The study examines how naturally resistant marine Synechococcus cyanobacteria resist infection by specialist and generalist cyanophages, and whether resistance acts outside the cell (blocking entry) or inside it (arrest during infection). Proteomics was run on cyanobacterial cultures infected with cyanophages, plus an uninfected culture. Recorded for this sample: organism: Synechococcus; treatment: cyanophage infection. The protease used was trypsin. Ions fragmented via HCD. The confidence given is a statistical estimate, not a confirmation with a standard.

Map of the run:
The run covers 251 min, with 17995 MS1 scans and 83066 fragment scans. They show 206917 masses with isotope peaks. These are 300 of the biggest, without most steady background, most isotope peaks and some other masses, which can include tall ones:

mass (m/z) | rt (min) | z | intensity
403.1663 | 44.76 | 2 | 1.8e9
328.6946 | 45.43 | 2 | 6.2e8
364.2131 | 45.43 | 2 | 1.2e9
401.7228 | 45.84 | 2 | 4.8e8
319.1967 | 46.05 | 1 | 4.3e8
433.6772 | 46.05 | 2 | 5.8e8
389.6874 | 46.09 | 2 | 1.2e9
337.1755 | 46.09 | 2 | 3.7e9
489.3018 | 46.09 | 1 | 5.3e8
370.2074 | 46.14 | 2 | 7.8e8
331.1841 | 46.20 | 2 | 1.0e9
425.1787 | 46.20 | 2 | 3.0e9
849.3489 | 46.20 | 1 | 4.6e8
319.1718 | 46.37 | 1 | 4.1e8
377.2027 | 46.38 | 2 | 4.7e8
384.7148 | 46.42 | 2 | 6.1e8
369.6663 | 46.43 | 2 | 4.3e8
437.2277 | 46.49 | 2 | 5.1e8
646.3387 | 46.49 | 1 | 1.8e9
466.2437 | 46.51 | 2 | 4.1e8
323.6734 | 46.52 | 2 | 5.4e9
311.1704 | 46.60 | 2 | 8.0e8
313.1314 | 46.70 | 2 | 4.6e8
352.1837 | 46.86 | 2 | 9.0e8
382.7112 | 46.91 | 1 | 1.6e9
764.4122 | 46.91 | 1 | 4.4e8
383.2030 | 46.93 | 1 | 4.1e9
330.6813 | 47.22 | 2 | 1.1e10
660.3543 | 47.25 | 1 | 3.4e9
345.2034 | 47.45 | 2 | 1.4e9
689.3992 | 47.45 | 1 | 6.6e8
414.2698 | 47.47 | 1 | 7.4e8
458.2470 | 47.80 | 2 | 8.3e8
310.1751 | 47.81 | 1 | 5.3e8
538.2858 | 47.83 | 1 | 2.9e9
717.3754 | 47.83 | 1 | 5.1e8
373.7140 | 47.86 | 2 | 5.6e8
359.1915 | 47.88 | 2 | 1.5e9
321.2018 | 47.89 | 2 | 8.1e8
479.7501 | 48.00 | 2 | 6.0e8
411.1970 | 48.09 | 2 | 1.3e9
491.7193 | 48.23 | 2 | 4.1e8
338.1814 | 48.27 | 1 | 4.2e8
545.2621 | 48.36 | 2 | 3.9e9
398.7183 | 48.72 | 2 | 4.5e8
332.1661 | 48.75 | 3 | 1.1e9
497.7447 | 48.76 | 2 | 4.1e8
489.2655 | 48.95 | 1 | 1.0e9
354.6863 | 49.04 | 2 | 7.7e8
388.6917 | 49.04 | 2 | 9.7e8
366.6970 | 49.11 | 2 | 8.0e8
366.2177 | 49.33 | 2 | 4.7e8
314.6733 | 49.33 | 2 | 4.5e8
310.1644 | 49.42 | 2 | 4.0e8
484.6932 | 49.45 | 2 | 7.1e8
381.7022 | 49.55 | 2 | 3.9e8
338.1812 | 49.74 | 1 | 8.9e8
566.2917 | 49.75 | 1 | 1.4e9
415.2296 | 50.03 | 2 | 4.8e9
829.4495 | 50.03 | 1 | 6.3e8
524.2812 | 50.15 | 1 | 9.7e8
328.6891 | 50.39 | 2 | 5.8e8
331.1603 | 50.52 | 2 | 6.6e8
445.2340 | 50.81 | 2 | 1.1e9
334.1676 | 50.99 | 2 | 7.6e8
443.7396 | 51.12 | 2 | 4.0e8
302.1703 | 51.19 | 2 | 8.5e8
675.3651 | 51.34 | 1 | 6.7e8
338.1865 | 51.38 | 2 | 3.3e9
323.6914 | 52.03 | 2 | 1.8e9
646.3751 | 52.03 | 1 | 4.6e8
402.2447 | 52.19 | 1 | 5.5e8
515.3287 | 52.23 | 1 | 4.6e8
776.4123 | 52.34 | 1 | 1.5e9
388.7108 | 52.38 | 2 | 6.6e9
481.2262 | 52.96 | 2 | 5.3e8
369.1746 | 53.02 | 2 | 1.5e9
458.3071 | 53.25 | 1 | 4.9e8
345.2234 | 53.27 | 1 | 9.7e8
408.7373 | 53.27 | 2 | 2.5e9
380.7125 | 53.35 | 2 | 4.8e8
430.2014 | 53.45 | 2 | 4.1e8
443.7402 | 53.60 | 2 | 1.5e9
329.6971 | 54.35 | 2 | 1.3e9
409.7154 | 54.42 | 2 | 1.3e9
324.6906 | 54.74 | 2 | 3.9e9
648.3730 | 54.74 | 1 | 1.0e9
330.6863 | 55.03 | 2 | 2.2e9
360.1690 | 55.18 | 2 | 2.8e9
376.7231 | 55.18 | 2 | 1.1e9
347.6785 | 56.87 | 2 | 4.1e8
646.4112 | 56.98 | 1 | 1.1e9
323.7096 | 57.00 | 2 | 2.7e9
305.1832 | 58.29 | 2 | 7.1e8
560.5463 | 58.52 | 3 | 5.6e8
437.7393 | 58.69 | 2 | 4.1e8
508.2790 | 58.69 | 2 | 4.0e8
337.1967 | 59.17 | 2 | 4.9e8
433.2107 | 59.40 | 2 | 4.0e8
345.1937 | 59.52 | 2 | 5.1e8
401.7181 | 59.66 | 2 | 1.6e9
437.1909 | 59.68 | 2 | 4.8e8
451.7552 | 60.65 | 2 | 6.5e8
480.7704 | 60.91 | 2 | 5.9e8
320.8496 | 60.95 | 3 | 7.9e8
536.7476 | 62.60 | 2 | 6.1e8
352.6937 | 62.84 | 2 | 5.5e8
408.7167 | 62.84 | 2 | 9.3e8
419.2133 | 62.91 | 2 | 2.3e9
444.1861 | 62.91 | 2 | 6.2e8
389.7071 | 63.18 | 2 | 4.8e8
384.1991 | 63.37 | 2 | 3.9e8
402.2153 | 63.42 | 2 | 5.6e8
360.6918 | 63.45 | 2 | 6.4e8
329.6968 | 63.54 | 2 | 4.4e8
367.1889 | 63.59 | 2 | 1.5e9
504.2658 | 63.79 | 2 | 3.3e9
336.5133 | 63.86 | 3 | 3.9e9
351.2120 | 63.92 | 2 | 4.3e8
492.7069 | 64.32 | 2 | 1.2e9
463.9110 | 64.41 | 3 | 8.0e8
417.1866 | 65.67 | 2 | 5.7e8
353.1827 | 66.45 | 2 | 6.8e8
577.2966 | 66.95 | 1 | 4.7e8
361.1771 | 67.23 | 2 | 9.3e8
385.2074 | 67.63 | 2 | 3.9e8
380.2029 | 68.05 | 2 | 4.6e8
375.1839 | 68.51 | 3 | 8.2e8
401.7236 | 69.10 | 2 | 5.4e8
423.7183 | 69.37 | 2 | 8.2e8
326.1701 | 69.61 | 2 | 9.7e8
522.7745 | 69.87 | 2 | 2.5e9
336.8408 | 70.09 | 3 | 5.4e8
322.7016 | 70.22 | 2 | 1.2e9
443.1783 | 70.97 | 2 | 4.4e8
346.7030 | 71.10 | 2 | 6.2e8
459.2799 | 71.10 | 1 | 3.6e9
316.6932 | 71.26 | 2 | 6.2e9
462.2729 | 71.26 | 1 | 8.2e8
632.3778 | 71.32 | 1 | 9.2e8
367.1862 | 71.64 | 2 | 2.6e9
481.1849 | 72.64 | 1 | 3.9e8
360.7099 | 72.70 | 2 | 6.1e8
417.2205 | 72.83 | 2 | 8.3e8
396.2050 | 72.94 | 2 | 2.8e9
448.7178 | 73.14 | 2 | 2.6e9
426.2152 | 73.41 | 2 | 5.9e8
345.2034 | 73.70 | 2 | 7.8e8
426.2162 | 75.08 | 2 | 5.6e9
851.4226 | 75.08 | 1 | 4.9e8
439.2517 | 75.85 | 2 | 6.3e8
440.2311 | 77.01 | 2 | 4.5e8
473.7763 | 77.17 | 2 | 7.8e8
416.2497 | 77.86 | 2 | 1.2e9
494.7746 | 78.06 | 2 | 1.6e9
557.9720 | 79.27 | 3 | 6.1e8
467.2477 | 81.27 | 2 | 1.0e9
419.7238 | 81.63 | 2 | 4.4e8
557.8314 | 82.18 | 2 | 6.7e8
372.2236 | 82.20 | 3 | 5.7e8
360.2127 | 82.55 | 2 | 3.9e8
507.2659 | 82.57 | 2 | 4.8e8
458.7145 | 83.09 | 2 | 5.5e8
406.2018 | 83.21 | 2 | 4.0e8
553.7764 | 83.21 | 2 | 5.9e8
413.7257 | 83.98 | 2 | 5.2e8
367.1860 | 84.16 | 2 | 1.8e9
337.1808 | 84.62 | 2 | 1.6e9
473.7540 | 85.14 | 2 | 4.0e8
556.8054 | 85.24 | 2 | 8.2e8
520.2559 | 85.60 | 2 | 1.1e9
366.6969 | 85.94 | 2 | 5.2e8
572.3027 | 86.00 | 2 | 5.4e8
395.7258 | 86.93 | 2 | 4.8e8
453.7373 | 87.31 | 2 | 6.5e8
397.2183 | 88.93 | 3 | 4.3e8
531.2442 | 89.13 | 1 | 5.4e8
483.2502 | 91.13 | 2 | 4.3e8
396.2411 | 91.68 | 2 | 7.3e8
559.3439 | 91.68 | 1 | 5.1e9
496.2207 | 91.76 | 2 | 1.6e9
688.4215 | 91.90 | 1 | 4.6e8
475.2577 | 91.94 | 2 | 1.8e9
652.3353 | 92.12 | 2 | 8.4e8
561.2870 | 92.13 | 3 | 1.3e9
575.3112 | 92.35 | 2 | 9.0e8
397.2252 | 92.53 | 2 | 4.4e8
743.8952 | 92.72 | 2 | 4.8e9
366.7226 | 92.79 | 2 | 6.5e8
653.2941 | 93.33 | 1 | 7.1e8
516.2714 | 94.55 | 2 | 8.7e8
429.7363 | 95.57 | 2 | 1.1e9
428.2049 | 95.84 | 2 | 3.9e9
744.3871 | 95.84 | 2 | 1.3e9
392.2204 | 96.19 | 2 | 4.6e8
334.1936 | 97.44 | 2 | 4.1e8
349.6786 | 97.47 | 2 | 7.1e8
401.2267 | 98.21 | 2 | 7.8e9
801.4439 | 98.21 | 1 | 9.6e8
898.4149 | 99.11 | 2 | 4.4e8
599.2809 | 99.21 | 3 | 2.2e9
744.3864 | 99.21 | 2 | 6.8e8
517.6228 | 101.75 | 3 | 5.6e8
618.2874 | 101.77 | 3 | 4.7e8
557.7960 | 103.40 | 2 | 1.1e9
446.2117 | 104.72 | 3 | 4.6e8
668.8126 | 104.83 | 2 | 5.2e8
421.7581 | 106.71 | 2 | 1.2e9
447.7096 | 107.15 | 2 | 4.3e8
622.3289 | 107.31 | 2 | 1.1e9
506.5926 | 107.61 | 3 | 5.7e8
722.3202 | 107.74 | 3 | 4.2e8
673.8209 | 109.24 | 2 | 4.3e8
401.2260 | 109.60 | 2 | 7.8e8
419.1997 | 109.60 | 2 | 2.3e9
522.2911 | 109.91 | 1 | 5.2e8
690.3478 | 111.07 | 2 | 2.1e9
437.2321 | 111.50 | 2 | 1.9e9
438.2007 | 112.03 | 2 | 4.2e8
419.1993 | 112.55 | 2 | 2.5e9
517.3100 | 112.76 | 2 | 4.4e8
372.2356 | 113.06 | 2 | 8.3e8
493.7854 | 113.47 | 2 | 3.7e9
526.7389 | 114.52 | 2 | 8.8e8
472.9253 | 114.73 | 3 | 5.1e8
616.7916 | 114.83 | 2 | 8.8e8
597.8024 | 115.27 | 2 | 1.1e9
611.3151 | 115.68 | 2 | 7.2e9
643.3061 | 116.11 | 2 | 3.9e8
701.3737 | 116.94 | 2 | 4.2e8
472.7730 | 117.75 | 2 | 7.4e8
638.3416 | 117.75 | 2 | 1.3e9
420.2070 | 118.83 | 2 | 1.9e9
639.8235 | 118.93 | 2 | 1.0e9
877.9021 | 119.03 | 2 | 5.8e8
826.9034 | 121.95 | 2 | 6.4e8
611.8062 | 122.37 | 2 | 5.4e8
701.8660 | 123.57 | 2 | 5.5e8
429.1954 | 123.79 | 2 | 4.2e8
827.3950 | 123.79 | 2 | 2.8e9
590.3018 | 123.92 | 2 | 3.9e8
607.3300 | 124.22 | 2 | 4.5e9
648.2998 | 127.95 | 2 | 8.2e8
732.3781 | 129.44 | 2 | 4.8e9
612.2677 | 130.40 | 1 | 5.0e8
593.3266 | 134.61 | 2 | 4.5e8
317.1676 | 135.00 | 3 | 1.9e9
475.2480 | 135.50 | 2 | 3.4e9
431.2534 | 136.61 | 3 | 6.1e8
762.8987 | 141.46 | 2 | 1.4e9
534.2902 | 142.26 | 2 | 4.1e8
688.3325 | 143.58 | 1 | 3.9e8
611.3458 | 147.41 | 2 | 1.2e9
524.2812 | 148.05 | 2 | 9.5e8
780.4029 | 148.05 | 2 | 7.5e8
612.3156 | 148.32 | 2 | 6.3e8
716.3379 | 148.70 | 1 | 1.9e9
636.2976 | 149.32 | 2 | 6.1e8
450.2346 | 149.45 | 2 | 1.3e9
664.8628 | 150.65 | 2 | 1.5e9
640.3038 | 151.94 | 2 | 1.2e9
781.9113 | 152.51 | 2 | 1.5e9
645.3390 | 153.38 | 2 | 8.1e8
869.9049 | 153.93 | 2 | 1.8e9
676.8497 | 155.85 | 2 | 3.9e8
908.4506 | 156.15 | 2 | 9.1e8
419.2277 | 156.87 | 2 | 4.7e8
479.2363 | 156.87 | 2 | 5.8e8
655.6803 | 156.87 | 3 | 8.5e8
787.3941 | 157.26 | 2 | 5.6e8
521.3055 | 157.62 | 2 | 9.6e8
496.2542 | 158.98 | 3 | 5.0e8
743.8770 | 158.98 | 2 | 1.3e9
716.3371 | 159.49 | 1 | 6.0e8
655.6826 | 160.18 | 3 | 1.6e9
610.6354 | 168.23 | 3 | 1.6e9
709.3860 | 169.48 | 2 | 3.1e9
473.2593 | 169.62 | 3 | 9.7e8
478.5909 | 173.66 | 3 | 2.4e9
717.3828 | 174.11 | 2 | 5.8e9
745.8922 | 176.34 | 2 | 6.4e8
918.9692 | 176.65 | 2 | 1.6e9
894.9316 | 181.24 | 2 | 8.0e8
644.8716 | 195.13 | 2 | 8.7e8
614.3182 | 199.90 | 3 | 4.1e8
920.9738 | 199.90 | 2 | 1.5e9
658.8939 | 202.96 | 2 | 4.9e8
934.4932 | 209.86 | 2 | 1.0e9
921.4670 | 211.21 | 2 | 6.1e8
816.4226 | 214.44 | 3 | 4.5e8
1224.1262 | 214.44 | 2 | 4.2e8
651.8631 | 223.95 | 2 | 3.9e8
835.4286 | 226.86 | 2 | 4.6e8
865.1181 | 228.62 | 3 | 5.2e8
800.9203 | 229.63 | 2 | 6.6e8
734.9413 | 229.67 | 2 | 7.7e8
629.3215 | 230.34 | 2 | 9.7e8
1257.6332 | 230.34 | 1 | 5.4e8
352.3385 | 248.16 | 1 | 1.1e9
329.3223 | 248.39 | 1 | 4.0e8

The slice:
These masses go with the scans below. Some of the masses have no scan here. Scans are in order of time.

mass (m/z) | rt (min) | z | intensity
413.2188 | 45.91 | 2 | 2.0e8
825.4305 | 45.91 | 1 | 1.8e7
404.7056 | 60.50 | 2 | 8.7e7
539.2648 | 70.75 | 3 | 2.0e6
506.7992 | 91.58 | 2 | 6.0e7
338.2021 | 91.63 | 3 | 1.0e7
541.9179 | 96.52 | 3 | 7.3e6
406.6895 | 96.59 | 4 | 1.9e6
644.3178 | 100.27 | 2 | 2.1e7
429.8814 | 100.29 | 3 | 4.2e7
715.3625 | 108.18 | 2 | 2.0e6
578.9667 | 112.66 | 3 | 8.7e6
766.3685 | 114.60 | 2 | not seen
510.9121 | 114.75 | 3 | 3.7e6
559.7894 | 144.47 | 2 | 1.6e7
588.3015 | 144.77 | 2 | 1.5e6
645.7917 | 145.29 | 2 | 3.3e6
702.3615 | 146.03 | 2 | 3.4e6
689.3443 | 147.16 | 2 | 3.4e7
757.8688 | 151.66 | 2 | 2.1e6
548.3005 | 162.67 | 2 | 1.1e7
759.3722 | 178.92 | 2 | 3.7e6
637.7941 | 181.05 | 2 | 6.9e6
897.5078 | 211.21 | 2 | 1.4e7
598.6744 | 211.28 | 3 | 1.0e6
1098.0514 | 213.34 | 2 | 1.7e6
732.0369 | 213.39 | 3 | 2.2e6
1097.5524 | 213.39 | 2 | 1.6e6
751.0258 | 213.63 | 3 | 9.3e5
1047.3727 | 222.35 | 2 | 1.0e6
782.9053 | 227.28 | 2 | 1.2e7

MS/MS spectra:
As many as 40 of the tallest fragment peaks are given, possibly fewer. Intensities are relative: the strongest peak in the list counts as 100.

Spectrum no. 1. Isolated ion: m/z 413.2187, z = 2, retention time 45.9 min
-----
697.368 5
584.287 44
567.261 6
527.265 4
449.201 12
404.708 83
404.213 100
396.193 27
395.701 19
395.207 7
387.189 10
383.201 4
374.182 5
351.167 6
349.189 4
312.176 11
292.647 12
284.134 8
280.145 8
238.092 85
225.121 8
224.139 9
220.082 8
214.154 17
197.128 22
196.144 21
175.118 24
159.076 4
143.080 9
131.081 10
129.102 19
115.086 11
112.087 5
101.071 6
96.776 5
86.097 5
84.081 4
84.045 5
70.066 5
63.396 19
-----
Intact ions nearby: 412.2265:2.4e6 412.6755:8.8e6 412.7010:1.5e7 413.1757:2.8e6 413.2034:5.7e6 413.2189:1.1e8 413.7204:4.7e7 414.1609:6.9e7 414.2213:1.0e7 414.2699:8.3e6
Match: QLGNTHR
Match confidence: firm, 98%
Ions assigned: y1 +R at 175.118, y2 +H at 312.176, y4 +NT at 527.265, y5 +G at 584.287, y5^2 at 292.647, y6 +L at 697.368, y6^2 at 349.189, y5-NH3 at 567.261, y5-NH3^2 at 284.134, b2-H2O at 224.139, b2-NH3 at 225.121, a1 at 101.071, a2 at 214.154, precursor-H2O^2 at 404.213, precursor-NH3^2 at 404.708, immonium Q-NH3 at 84.045, immonium L/I at 86.097, immonium R-NH3 at 112.087

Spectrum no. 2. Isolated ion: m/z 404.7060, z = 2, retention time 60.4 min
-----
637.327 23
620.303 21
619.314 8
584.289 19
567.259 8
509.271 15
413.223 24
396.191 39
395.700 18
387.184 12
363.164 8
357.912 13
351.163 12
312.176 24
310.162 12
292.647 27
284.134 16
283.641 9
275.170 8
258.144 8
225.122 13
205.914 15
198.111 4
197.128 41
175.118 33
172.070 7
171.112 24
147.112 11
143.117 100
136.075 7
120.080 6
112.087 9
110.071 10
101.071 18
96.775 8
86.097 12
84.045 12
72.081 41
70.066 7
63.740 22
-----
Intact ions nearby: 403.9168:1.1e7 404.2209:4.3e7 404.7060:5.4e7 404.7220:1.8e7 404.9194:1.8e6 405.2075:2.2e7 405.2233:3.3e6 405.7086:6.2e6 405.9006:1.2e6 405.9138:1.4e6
Against scan 1, this peptide measures about 17.03 Da lighter. Shared peaks include that scan's y1, y2, y5 and y5^2.
Match: [-17.0265]-QLGNTHR
Match confidence: good, 95%
Ions assigned: y1 +R at 175.118, y2 +H at 312.176, y3 +T at 413.223, y5 +GN at 584.289, y5^2 at 292.647, b2 +[-17.0265]-QL at 225.122, b4 +GN at 396.191, y5-NH3 at 567.259, y5-H2O^2 at 283.641, y5-NH3^2 at 284.134, a1 at 84.045, a2 at 197.128, precursor-H2O^2 at 395.700, int(LG-CO) at 143.117, int(LG) at 171.112, int(GN) at 172.070, immonium L/I at 86.097, immonium Q at 101.071, immonium H at 110.071, immonium R-NH3 at 112.087

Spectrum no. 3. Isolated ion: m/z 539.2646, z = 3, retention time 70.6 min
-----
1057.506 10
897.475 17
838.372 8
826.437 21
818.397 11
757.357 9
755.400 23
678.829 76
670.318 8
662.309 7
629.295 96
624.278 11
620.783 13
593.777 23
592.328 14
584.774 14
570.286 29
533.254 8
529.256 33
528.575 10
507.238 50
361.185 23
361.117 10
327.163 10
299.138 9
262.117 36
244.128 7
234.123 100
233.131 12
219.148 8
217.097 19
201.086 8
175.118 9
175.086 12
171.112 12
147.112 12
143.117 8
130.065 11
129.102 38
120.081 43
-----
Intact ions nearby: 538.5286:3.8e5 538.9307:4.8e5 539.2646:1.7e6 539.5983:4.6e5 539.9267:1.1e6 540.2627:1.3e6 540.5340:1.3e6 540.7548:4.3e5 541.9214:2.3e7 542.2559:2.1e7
Match: KYGMGSVDNATSEKK isolated at M+1
Match confidence: good, 90%
Ions assigned: y1 +K at 147.112, y5 at 592.328, y13^2 at 662.309, b6 at 624.278, b8 +VD at 838.372, y1-H2O at 129.102, precursor-NH3^3 at 533.254

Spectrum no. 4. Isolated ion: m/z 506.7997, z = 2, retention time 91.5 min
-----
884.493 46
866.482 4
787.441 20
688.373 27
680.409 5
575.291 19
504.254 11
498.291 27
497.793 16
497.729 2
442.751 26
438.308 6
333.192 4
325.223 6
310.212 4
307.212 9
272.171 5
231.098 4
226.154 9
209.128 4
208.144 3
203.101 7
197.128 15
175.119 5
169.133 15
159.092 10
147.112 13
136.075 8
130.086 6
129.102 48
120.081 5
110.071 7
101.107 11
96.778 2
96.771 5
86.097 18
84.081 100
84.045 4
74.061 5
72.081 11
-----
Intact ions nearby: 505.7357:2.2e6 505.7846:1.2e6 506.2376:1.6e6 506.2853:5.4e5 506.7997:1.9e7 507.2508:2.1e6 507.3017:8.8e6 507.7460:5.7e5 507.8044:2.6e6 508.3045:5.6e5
Match: KPVIAGNWK
Match confidence: firm, 99%
Ions assigned: y1 +K at 147.112, y2 +W at 333.192, y4 +GN at 504.254, y5 +A at 575.291, y6 +I at 688.373, y7 +V at 787.441, y8 +P at 884.493, y8^2 at 442.751, b2 +KP at 226.154, b3 +V at 325.223, b4 +I at 438.308, b7 +AGN at 680.409, b8 +W at 866.482, y1-H2O at 129.102, y1-NH3 at 130.086, b2-H2O at 208.144, b2-NH3 at 209.128, b3-H2O at 307.212, a1 at 101.107, precursor-H2O^2 at 497.793, precursor-NH3^2 at 498.291, int(PV-CO) at 169.133, int(PV) at 197.128, int(PVI) at 310.212, immonium V at 72.081, immonium K-NH3 at 84.081, immonium L/I at 86.097, immonium W at 159.092

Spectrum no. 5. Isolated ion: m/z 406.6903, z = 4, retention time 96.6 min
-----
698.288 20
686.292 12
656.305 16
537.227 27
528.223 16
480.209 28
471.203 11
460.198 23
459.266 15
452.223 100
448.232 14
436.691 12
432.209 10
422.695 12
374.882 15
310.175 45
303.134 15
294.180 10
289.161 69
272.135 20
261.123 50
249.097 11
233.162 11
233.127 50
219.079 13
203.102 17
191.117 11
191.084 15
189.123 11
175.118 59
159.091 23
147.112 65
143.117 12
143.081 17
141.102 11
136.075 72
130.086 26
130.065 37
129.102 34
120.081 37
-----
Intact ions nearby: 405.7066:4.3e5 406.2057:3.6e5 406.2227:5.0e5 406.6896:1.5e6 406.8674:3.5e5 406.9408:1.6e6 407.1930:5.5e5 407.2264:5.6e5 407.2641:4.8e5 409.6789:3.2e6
Match: ANHHPEWSNVYNR
Match confidence: firm, 99%
Ions assigned: y1 +R at 175.118, y2 +N at 289.161, y3 +Y at 452.223, b4 at 460.198, b6 +PE at 686.292, b7^2 +W at 436.691, b8^2 +S at 480.209, b9^2 +N at 537.227, y2-NH3 at 272.135, b8-H2O^2 at 471.203, b9-H2O^2 at 528.223, a4 at 432.209, immonium Y at 136.075, immonium W at 159.091

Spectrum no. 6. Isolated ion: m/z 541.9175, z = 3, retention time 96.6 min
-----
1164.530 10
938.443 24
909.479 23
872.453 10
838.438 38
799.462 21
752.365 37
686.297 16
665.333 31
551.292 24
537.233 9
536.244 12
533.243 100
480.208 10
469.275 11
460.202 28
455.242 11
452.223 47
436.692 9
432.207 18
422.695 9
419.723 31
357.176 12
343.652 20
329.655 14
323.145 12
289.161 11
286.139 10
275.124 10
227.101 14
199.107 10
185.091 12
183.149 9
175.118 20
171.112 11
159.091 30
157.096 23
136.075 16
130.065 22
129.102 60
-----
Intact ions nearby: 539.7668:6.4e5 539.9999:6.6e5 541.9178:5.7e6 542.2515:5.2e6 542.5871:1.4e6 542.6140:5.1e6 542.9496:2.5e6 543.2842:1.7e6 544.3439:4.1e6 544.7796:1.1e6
The same neutral mass as scan 5, in a different charge state and at about the same time. The peaks in common include that scan's b4, b6, b7^2, b8^2, b9^2, y1, y2 and y3.
Match: ANHHPEWSNVYNR
Match confidence: firm, 99%
Ions assigned: y1 +R at 175.118, y2 +N at 289.161, y3 +Y at 452.223, y4 +V at 551.292, y5 +N at 665.333, y6 +S at 752.365, y7 +W at 938.443, y9 +PE at 1164.530, b3 +ANH at 323.145, b4 +H at 460.202, b6 +PE at 686.297, b6^2 at 343.652, b7^2 +W at 436.692, b8^2 +S at 480.208, b9^2 +N at 537.233, a4 at 432.207, precursor-NH3^3 at 536.244, int(PE-CO) at 199.107, int(PE) at 227.101, int(HH) at 275.124, immonium Y at 136.075, immonium W at 159.091

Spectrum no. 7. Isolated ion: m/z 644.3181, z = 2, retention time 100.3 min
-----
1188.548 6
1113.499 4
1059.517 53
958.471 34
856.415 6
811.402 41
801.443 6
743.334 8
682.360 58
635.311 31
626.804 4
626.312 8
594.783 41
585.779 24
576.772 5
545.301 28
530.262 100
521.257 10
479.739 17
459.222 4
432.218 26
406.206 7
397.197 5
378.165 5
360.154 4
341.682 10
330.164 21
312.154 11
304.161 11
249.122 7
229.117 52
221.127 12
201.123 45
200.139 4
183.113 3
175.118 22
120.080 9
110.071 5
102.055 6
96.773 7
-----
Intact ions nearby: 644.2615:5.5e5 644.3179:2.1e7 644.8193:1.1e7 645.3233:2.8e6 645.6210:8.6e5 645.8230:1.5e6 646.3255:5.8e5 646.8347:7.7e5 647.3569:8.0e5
Match: VETFEHLQER
Match confidence: firm, 99%
Ions assigned: y1 +R at 175.118, y2 +E at 304.161, y3 +Q at 432.218, y4 +L at 545.301, y5 +H at 682.360, y5^2 at 341.682, y6 +E at 811.402, y6^2 at 406.206, y7 +F at 958.471, y7^2 at 479.739, y8 +T at 1059.517, y8^2 at 530.262, y9 +E at 1188.548, y9^2 at 594.783, b2 +VE at 229.117, b3 +T at 330.164, b6 +FEH at 743.334, b7 +L at 856.415, y6-H2O^2 at 397.197, y8-H2O^2 at 521.257, y9-H2O^2 at 585.779, b3-H2O at 312.154, b4-H2O at 459.222, a2 at 201.123, precursor-H2O^2 at 635.311, int(TF-CO) at 221.127, int(TF) at 249.122, int(ETF-H2O) at 360.154, int(ETF) at 378.165, immonium E at 102.055, immonium H at 110.071, immonium F at 120.080

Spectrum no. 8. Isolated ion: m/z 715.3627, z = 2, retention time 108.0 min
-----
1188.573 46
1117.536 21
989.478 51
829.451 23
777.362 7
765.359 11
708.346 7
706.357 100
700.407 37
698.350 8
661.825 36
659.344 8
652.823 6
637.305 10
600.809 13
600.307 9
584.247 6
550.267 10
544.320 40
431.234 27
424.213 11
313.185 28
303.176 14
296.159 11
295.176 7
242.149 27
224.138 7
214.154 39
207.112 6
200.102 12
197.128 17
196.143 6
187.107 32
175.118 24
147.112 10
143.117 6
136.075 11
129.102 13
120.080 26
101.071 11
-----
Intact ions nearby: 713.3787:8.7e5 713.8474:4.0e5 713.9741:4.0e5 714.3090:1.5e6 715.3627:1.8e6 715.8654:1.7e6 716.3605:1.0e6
Match: QLAQC[+57.0215]EGVLQQR
Match confidence: firm, 99%
Ions assigned: y1 +R at 175.118, y2 +Q at 303.176, y3 +Q at 431.234, y4 +L at 544.320, y6 +GV at 700.407, y7 +E at 829.451, y8 +C[+57.0215] at 989.478, y9 +Q at 1117.536, y10 +A at 1188.573, b2 +QL at 242.149, b3 +A at 313.185, y9-H2O^2 at 550.267, b2-H2O at 224.138, b3-H2O at 295.176, b3-NH3 at 296.159, b4-NH3 at 424.213, b5-NH3 at 584.247, a1 at 101.071, a2 at 214.154, precursor-H2O^2 at 706.357, int(AQ) at 200.102

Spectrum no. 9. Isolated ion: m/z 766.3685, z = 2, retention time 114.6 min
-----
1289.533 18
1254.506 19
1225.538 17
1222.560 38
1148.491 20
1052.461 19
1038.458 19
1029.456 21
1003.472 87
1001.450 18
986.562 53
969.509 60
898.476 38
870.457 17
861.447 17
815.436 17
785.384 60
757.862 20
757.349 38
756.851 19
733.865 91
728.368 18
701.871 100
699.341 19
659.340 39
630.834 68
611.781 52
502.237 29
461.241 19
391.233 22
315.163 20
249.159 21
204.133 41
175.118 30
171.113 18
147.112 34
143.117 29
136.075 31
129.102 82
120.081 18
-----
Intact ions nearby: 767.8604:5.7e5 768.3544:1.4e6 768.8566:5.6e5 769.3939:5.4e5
Match: KLGM[+15.9949]SQFFDEQGK isolated at M+1
Match confidence: fair, 75%
Ions assigned: y1 +K at 147.112, y2 +G at 204.133, y4 +EQ at 461.241, y11 at 1289.533, y1-H2O at 129.102, y3-NH3 at 315.163, precursor-CH4SO^2 at 733.865, precursor-H2O^2 at 756.851, precursor-NH3^2 at 757.349, immonium F at 120.081

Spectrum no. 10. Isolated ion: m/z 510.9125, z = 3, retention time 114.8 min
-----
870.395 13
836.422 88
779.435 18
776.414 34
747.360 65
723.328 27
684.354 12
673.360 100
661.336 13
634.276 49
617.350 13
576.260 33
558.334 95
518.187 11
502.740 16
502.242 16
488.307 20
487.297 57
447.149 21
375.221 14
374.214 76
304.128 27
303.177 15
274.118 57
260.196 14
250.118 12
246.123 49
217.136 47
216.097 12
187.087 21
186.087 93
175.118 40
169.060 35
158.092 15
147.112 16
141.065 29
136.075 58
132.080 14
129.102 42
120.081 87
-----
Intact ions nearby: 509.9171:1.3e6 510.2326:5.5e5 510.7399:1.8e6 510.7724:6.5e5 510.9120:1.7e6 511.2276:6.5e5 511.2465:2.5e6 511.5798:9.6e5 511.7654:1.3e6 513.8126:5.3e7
Match: KLGM[+15.9949]SQFFDEQGK
Match confidence: good, 90%
Ions assigned: y1 +K at 147.112, y5 at 576.260, y6 +F at 723.328, y7 +F at 870.395, b6 at 661.336, y1-H2O at 129.102, immonium F at 120.081

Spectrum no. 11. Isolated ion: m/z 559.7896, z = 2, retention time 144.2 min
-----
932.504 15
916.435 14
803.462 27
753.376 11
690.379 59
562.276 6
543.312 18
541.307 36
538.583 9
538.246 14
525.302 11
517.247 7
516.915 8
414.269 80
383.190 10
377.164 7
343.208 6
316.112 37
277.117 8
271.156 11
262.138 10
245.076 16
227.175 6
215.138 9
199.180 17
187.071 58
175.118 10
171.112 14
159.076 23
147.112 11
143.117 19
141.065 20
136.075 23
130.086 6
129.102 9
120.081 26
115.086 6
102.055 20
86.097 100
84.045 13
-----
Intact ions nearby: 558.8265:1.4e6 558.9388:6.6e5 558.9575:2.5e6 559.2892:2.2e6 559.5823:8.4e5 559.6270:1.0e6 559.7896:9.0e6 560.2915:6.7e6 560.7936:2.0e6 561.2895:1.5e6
Match: ADELFEPGIK
Match confidence: firm, 99%
Ions assigned: y1 +K at 147.112, y4 +PGI at 414.269, y5 +E at 543.312, y6 +F at 690.379, y7 +L at 803.462, y8 +E at 932.504, b2 +AD at 187.071, b3 +E at 316.112, y1-H2O at 129.102, y1-NH3 at 130.086, y5-H2O at 525.302, a2 at 159.076, int(GI-CO) at 143.117, int(GI) at 171.112, int(DE) at 245.076, int(FE) at 277.117, immonium E-H2O at 84.045, immonium L/I at 86.097, immonium E at 102.055, immonium F at 120.081

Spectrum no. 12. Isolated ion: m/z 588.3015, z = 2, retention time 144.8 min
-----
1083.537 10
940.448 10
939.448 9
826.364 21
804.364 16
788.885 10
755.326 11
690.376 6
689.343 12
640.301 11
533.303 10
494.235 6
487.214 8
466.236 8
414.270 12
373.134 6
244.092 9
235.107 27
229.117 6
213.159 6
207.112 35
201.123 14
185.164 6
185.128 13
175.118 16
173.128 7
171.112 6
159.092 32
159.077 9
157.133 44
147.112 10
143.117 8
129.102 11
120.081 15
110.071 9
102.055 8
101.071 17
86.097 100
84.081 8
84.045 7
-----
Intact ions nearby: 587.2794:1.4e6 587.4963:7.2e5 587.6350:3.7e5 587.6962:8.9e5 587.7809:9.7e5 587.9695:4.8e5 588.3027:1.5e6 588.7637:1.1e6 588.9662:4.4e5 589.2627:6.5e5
Relative to scan 11, the neutral mass is about 57.02 Da heavier. Shared peaks include that scan's y1, y4 and y6. Shifted by that mass: scan 11's b2 to 244.092, b3 to 373.134.
Match: [+57.0215]-ADELFEPGIK
Match confidence: tentative, 60%
Could also be: AD[+57.0215]ELFEPGIK (speculative, 10%)
Ions assigned (best match): y1 +K at 147.112, y4 +PGI at 414.270, y6 +FE at 690.376, b2 +[+57.0215]-AD at 244.092, b3 +E at 373.134, y1-H2O at 129.102, a1 at 101.071, immonium E-H2O at 84.045, immonium K-NH3 at 84.081, immonium L/I at 86.097, immonium E at 102.055, immonium F at 120.081

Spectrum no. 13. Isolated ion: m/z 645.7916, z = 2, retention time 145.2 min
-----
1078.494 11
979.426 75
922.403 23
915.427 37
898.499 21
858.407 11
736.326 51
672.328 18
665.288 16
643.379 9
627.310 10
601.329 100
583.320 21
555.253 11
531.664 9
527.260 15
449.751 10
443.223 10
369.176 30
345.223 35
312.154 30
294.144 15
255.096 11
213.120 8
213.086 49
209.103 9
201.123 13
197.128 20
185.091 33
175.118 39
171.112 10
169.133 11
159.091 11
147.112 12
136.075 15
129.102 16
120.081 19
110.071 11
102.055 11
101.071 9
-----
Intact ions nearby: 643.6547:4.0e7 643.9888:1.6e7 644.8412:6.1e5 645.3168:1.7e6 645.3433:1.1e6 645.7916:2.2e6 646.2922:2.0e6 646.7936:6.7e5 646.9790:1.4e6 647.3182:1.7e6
Match: DPVGWAEVM[+15.9949]DR
Match confidence: firm, 99%
Ions assigned: y1 +R at 175.118, y5 at 665.288, y6 +A at 736.326, y7 +W at 922.403, y8 +G at 979.426, y9 +V at 1078.494, b2 +DP at 213.086, b3 +V at 312.154, b4 +G at 369.176, b5 +W at 555.253, y6-CH4SO at 672.328, y7-CH4SO at 858.407, y8-CH4SO at 915.427, b3-H2O at 294.144, a2 at 185.091, a5 at 527.260, int(PV-CO) at 169.133, int(PV) at 197.128, immonium E at 102.055, immonium W at 159.091

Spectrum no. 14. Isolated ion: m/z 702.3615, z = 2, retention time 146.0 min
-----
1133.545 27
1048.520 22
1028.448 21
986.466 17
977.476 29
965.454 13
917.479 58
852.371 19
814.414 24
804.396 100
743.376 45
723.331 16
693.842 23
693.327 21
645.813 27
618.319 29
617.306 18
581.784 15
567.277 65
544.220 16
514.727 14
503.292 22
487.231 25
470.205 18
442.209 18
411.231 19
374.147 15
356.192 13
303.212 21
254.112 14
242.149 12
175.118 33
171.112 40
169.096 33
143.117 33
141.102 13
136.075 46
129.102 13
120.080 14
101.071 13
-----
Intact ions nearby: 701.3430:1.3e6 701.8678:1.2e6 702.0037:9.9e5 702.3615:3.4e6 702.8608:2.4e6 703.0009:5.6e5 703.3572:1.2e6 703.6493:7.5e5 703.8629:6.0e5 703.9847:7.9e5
Match: IGANMIWDAEKR
Match confidence: good, 90%
Ions assigned: y1 +R at 175.118, y2 +K at 303.212, y4 +AE at 503.292, y5 +D at 618.319, y6 +W at 804.396, y7 +I at 917.479, y8 +M at 1048.520, y9^2 +N at 581.784, y10^2 +A at 617.306, y11^2 +G at 645.813, b2 +IG at 171.112, b3 +A at 242.149, b4 +N at 356.192, b5 +M at 487.231, b5-NH3 at 470.205, a2 at 143.117, precursor-NH3^2 at 693.842, int(GANM) at 374.147
Another precursor seems to contribute: GLVPAIEAADAM[+15.9949]TK (2+), giving y7 at 723.331, y8 at 852.371, y9 at 965.454, y11 at 1133.545

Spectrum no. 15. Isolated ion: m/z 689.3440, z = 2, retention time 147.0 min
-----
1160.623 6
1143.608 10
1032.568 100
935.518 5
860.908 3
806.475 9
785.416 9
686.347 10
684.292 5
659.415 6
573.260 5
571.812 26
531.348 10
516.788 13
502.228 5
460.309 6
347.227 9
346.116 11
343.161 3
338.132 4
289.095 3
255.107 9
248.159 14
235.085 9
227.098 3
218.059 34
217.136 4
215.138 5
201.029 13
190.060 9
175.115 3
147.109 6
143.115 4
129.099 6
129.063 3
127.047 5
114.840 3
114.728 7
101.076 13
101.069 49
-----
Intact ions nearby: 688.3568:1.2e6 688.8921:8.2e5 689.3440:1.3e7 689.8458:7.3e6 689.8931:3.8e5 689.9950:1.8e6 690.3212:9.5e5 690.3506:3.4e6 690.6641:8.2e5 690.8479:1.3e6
Match: GC[+57.0215]QPEFQALVTK
Match confidence: firm, 99%
Ions assigned: y2 +TK at 248.159, y3 +V at 347.227, y4 +L at 460.309, y5 +A at 531.348, y7 +FQ at 806.475, y8 +E at 935.518, y9 +P at 1032.568, y9^2 at 516.788, y10 +Q at 1160.623, b2 +GC[+57.0215] at 218.059, b3 +Q at 346.116, y10-NH3 at 1143.608, y10-H2O^2 at 571.812, int(C[+57.0215]Q) at 289.095, int(QPEF) at 502.228, int(PEFQA) at 573.260, int(PEFQAL) at 686.347

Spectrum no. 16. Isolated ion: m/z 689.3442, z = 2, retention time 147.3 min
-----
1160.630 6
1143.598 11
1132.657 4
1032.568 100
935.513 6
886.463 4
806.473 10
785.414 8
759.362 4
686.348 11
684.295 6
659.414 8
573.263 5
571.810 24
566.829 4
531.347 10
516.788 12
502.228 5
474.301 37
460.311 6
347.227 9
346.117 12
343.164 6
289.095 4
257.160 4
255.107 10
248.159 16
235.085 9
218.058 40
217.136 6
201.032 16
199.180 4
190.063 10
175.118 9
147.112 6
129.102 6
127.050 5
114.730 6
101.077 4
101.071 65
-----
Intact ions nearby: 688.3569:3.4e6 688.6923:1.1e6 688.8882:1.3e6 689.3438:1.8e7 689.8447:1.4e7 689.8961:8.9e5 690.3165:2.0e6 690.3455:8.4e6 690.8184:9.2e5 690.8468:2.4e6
Same precursor as scan 15 and at about the same time. The peaks in common include scan 15's y3, y4, y5, y7, y8, y9, y9^2 and y10.
Match: GC[+57.0215]QPEFQALVTK
Match confidence: firm, 99%
Ions assigned: y1 +K at 147.112, y2 +T at 248.159, y3 +V at 347.227, y4 +L at 460.311, y5 +A at 531.347, y7 +FQ at 806.473, y8 +E at 935.513, y9 +P at 1032.568, y9^2 at 516.788, y10 +Q at 1160.630, b2 +GC[+57.0215] at 218.058, b3 +Q at 346.117, y1-H2O at 129.102, y10-NH3 at 1143.598, y10-H2O^2 at 571.810, a2 at 190.063, int(C[+57.0215]Q) at 289.095, int(QPEF) at 502.228, int(PEFQA) at 573.263, int(PEFQAL) at 686.348, immonium Q at 101.071

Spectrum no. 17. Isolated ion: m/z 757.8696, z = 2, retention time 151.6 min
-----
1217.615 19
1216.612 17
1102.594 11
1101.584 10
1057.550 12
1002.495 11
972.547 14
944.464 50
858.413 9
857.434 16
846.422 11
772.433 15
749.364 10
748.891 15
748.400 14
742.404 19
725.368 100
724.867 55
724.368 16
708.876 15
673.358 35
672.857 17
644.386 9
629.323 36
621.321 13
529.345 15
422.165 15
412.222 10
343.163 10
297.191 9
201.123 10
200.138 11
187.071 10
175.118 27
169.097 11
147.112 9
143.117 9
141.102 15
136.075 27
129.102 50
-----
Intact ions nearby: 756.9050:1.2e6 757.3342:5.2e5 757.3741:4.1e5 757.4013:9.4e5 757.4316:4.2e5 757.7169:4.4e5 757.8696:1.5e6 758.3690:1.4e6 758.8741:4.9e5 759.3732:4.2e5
Match: KLGMSQFFDEQGK
Match confidence: tentative, 60%
Ions assigned: y1 +K at 147.112, y1-H2O at 129.102, precursor-NH3^2 at 749.364

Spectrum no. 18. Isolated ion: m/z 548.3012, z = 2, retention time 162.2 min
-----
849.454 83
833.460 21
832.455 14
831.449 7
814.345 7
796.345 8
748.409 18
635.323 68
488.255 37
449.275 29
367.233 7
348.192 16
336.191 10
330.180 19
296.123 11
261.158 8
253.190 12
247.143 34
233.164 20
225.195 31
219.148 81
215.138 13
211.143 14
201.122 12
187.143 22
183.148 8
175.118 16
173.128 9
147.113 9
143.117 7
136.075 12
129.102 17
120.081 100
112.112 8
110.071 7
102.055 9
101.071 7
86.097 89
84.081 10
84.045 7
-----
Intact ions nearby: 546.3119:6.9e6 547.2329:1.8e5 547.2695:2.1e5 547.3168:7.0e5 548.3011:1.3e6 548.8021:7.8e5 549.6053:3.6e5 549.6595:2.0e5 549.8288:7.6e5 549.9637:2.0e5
Match: FVTLFGQGAR
Match confidence: firm, 99%
Ions assigned: y1 +R at 175.118, y5 at 488.255, y6 +F at 635.323, y7 +L at 748.409, y8 +T at 849.454, b2 +FV at 247.143, b3 +T at 348.192, y8-H2O at 831.449, b3-H2O at 330.180, a2 at 219.148, int(VT-CO) at 173.128, int(TL-CO) at 187.143, int(VT) at 201.122, int(TL) at 215.138, int(LF-CO) at 233.164, int(LF) at 261.158, immonium Q-NH3 at 84.045, immonium L/I at 86.097, immonium Q at 101.071, immonium F at 120.081

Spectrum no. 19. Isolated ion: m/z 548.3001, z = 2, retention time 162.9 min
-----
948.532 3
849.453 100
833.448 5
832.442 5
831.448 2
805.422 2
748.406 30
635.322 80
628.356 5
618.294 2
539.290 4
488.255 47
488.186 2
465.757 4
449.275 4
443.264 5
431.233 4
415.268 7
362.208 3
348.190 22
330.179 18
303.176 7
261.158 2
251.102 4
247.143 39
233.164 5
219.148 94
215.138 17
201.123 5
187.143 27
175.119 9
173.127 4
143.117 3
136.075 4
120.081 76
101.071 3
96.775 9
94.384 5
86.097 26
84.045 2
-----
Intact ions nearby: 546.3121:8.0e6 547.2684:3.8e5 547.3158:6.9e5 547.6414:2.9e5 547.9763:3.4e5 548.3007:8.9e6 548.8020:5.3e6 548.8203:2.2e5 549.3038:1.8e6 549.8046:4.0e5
Same precursor as scan 18. Recurring here: that scan's b2, b3, y1, y5, y6, y7 and y8.
Match: FVTLFGQGAR
Match confidence: firm, 99%
Ions assigned: y1 +R at 175.119, y3 +GA at 303.176, y4 +Q at 431.233, y5 +G at 488.255, y6 +F at 635.322, y7 +L at 748.406, y8 +T at 849.453, b2 +FV at 247.143, b3 +T at 348.190, y6-NH3 at 618.294, y8-H2O at 831.448, y9-H2O^2 at 465.757, b3-H2O at 330.179, b4-H2O at 443.264, a2 at 219.148, precursor-H2O^2 at 539.290, int(VT-CO) at 173.127, int(TL-CO) at 187.143, int(VT) at 201.123, int(TL) at 215.138, int(LF-CO) at 233.164, int(LF) at 261.158, int(TLF) at 362.208, immonium Q-NH3 at 84.045, immonium L/I at 86.097, immonium Q at 101.071, immonium F at 120.081

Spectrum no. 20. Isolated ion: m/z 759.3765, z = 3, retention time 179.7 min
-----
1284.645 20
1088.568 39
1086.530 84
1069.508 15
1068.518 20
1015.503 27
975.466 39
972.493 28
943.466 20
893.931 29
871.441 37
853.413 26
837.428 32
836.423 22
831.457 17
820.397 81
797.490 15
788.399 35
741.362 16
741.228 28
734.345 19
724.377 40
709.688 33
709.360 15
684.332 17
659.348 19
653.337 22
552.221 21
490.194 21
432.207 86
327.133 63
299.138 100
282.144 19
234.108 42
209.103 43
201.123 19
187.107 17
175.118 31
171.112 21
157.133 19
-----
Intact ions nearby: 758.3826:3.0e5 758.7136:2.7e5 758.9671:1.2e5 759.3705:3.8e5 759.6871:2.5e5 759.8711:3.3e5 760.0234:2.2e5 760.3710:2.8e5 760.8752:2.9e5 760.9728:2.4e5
Match: no confident match

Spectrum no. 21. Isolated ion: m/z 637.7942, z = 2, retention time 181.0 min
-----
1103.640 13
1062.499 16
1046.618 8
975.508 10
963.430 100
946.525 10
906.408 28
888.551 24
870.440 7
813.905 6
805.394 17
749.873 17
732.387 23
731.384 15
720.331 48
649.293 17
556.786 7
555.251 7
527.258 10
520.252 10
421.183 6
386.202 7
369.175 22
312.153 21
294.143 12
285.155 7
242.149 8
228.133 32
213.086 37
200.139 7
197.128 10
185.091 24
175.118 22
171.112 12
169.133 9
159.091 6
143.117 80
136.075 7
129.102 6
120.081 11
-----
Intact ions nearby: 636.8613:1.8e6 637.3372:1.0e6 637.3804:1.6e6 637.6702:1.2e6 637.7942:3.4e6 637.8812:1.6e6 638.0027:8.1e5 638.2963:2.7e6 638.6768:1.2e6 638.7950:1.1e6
Against scan 13, the neutral mass is about 15.99 Da lighter. The peaks in common include that scan's b2, b3, b4, b5 and y1. Shifted by that mass: that scan's y5 to 649.293, y6 to 720.331, y7 to 906.408, y8 to 963.430, y9 to 1062.499.
Match: DPVGWAEVMDR
Match confidence: firm, 99%
Ions assigned: y1 +R at 175.118, y3 +MD at 421.183, y4 +V at 520.252, y5 +E at 649.293, y6 +A at 720.331, y7 +W at 906.408, y8 +G at 963.430, y9 +V at 1062.499, b2 +DP at 213.086, b3 +V at 312.153, b4 +G at 369.175, b5 +W at 555.251, b3-H2O at 294.143, a2 at 185.091, a5 at 527.258, int(PV-CO) at 169.133, int(PV) at 197.128, immonium W at 159.091

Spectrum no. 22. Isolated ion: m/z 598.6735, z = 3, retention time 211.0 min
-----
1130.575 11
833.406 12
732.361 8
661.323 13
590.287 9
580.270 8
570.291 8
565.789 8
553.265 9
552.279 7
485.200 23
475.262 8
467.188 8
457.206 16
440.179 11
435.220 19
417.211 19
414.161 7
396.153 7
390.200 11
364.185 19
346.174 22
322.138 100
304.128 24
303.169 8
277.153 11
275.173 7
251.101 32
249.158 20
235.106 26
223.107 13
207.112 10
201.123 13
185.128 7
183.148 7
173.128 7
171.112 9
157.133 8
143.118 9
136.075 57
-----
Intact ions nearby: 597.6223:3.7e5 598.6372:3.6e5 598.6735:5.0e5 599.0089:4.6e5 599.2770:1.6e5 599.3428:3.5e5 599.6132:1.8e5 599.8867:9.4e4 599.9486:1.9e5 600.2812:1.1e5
Match: AVLGLPIPSITAADAAASR
Match confidence: good, 90%
Ions assigned: y5 at 475.262, y6 +D at 590.287, y7 +A at 661.323, y8 +A at 732.361, y9 +T at 833.406, y9^2 at 417.211, y12 +PSI at 1130.575, y12^2 at 565.789, b2 +AV at 171.112, a2 at 143.118

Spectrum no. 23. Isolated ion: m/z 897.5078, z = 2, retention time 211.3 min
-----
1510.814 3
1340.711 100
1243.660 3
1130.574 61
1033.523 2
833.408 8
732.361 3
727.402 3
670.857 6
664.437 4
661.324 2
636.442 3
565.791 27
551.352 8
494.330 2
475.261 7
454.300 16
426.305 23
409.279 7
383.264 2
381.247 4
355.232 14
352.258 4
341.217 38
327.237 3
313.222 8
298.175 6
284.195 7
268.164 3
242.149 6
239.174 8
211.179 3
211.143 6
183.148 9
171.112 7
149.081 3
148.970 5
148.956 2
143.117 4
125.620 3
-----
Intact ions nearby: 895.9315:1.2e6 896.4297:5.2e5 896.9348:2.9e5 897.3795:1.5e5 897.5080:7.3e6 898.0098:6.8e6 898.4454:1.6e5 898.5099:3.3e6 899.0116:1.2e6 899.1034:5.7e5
Same neutral mass as scan 22, in a different charge state and at about the same time. The peaks in common include that scan's b2, y5, y7, y8, y9, y12 and y12^2.
Match: AVLGLPIPSITAADAAASR
Match confidence: firm, 99%
Ions assigned: y5 at 475.261, y7 +AD at 661.324, y8 +A at 732.361, y9 +T at 833.408, y11 +SI at 1033.523, y12 +P at 1130.574, y12^2 at 565.791, y13 +I at 1243.660, y14 +P at 1340.711, y14^2 at 670.857, y15^2 +L at 727.402, y16 +G at 1510.814, b2 +AV at 171.112, b3 +L at 284.195, b4 +G at 341.217, b5 +L at 454.300, b6 +P at 551.352, b7 +I at 664.437, a2 at 143.117, a4 at 313.222, a5 at 426.305, a7 at 636.442, int(LP-CO) at 183.148, int(LP) at 211.143, int(GLP) at 268.164, int(IPS) at 298.175, int(LGLP) at 381.247, int(VLGL) at 383.264

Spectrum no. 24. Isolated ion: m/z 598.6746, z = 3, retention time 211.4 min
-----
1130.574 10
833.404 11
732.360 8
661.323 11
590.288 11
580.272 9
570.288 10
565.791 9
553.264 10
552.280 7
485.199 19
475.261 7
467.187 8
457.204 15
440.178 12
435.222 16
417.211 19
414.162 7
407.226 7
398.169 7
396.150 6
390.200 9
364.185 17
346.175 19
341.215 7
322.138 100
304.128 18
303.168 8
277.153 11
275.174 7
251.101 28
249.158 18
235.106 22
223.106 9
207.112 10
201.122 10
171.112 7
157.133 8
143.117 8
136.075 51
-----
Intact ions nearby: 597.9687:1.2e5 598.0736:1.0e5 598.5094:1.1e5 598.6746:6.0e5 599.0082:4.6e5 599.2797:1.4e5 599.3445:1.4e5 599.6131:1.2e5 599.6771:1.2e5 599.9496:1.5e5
Same neutral mass as scan 23, in a different charge state and at about the same time. Shared peaks include scan 23's b2, b4, y5, y7, y8, y9, y12 and y12^2.
Match: AVLGLPIPSITAADAAASR
Match confidence: good, 90%
Ions assigned: y5 at 475.261, y6 +D at 590.288, y7 +A at 661.323, y8 +A at 732.360, y9 +T at 833.404, y9^2 at 417.211, y12 +PSI at 1130.574, y12^2 at 565.791, b2 +AV at 171.112, b4 +LG at 341.215, a2 at 143.117

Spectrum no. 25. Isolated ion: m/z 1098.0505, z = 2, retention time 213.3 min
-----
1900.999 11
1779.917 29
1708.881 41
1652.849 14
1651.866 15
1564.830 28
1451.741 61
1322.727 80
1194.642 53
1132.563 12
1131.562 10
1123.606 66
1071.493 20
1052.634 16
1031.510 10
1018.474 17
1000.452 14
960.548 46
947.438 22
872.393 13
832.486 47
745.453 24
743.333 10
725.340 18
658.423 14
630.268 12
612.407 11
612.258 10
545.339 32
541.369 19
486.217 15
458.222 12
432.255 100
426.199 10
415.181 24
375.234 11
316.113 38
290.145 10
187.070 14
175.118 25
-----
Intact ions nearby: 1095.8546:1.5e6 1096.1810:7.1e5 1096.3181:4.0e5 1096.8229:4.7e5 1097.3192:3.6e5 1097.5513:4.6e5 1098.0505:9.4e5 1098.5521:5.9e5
Match: ADEVAGSLEQAYQSSLIGSIR isolated at M+1
Match confidence: firm, 99%
Ions assigned: y1 +R at 175.118, y3 +SI at 375.234, y4 +G at 432.255, y5 +I at 545.339, y6 +L at 658.423, y7 +S at 745.453, y8 +S at 832.486, y9 +Q at 960.548, y10 +Y at 1123.606, y11 +A at 1194.642, y13 +EQ at 1451.741, y14 +L at 1564.830, y15 +S at 1651.866, y16 +G at 1708.881, y17 +A at 1779.917, b2 +AD at 187.070, b3 +E at 316.113, b4 +V at 415.181, b5 +A at 486.217, b7 +GS at 630.268, b9 +LE at 872.393, b10 +Q at 1000.452, b11 +A at 1071.493, b7-H2O at 612.258, b8-H2O at 725.340, a5 at 458.222

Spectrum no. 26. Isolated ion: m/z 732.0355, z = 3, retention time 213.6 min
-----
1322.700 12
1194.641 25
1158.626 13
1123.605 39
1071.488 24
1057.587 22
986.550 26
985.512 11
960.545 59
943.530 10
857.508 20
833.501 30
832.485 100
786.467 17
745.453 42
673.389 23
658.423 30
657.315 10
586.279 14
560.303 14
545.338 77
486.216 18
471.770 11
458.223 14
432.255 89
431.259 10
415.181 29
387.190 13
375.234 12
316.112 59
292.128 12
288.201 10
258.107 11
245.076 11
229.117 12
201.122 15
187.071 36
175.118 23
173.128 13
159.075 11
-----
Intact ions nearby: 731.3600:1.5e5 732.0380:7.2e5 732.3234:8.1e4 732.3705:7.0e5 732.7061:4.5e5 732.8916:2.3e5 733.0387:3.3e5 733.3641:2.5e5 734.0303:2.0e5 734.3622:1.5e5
Match: ADEVAGSLEQAYQSSLIGSIR
Match confidence: firm, 99%
Ions assigned: y1 +R at 175.118, y2 +I at 288.201, y3 +S at 375.234, y4 +G at 432.255, y5 +I at 545.338, y6 +L at 658.423, y7 +S at 745.453, y8 +S at 832.485, y9 +Q at 960.545, y10 +Y at 1123.605, y11 +A at 1194.641, y12 +Q at 1322.700, b2 +AD at 187.071, b3 +E at 316.112, b4 +V at 415.181, b5 +A at 486.216, b11 at 1071.488, y9-H2O^2 at 471.770, a2 at 159.075, a5 at 458.223, int(SL-CO) at 173.128, int(SL) at 201.122, int(EV) at 229.117, int(DE) at 245.076, int(EQ) at 258.107, int(YQ) at 292.128

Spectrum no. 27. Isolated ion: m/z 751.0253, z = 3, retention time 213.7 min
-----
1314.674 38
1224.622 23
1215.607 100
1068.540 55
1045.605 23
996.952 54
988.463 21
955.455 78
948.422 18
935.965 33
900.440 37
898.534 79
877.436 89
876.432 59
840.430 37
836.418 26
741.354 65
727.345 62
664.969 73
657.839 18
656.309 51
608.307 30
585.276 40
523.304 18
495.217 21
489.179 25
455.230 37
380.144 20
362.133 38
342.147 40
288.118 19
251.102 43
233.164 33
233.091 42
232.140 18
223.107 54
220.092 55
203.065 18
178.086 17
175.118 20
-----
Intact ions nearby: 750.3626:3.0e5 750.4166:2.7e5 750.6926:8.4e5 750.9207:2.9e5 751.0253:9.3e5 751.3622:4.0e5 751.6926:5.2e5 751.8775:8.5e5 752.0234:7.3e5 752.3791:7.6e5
Match: YSEAGADELVFLDIAASHEGR isolated at M+1
Match confidence: firm, 99%
Ions assigned: y1 +R at 175.118, y2 +G at 232.140, y5 +SHE at 585.276, y6 +A at 656.309, y7 +A at 727.345, y8 +I at 840.430, y9 +D at 955.455, y10 +L at 1068.540, y11 +F at 1215.607, y11^2 at 608.307, y12 +V at 1314.674, y12^2 at 657.839, y15^2 +DEL at 836.418, y17^2 +GA at 900.440, y18^2 +A at 935.965, b2 +YS at 251.102, b3 +E at 380.144, b2-H2O at 233.091, b3-H2O at 362.133, a2 at 223.107, int(SEA) at 288.118

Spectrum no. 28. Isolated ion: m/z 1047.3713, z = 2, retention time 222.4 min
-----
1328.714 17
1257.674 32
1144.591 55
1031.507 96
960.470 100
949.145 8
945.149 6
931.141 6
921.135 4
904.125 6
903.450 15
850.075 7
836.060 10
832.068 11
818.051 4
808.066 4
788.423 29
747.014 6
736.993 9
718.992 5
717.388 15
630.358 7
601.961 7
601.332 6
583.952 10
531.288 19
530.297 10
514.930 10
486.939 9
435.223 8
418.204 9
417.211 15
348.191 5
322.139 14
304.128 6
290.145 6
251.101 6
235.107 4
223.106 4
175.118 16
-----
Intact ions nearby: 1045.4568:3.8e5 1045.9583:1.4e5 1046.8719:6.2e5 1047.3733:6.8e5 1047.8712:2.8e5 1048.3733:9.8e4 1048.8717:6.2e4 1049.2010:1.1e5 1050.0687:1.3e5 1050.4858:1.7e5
Match: no reliable match

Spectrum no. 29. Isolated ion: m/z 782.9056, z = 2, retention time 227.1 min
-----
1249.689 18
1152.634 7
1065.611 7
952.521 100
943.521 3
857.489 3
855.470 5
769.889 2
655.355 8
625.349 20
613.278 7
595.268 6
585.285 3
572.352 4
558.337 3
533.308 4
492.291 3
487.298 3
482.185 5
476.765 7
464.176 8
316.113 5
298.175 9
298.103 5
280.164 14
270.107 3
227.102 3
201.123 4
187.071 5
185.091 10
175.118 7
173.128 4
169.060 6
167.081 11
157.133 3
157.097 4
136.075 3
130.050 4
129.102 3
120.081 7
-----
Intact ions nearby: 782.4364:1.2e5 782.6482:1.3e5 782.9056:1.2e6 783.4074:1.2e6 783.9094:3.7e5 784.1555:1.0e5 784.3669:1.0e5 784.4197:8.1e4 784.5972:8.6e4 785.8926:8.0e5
Match: EGEPSLPSIYGLFR
Match confidence: firm, 99%
Ions assigned: y1 +R at 175.118, y4 +GLF at 492.291, y5 +Y at 655.355, y7 +SI at 855.470, y8 +P at 952.521, y8^2 at 476.765, y9 +L at 1065.611, y9^2 at 533.308, y10 +S at 1152.634, y11 +P at 1249.689, y11^2 at 625.349, b2 +EG at 187.071, b3 +E at 316.113, b6 +PSL at 613.278, b2-H2O at 169.060, b3-H2O at 298.103, b5-H2O at 482.185, b6-H2O at 595.268, a6 at 585.285, int(PS-CO) at 157.097, int(PS-H2O) at 167.081, int(SL-CO) at 173.128, int(PS) at 185.091, int(SL) at 201.123, int(EP) at 227.102, int(PSL-H2O) at 280.164, int(PSL) at 298.175, immonium F at 120.081, immonium Y at 136.075

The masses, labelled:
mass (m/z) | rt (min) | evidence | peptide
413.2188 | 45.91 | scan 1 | QLGNTHR
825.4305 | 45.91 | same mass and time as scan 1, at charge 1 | QLGNTHR
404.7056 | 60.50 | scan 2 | [-17.0265]-QLGNTHR
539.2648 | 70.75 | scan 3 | KYGMGSVDNATSEKK isolated at M+1
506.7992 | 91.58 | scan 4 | KPVIAGNWK
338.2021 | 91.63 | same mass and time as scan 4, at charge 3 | KPVIAGNWK
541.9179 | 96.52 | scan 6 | ANHHPEWSNVYNR
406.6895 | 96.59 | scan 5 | ANHHPEWSNVYNR
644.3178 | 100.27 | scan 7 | VETFEHLQER
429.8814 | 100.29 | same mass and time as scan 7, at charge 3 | VETFEHLQER
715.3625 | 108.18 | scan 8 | QLAQC[+57.0215]EGVLQQR
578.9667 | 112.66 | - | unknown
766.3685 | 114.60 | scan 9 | KLGM[+15.9949]SQFFDEQGK isolated at M+1 (uncertain)
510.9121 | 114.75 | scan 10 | KLGM[+15.9949]SQFFDEQGK
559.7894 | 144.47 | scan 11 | ADELFEPGIK
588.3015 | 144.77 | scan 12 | [+57.0215]-ADELFEPGIK (uncertain)
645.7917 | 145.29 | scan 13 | DPVGWAEVM[+15.9949]DR
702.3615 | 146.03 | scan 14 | IGANMIWDAEKR
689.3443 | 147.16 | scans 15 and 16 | GC[+57.0215]QPEFQALVTK
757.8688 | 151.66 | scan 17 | KLGMSQFFDEQGK (uncertain)
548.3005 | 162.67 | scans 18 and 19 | FVTLFGQGAR
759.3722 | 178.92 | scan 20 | unknown
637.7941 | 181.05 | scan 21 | DPVGWAEVMDR
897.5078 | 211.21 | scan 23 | AVLGLPIPSITAADAAASR
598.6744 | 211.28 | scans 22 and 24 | AVLGLPIPSITAADAAASR
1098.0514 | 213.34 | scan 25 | ADEVAGSLEQAYQSSLIGSIR isolated at M+1
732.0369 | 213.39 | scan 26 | ADEVAGSLEQAYQSSLIGSIR
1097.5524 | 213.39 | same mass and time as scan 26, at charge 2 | ADEVAGSLEQAYQSSLIGSIR
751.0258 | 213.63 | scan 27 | YSEAGADELVFLDIAASHEGR isolated at M+1
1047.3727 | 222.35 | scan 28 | unknown
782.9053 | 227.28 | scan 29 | EGEPSLPSIYGLFR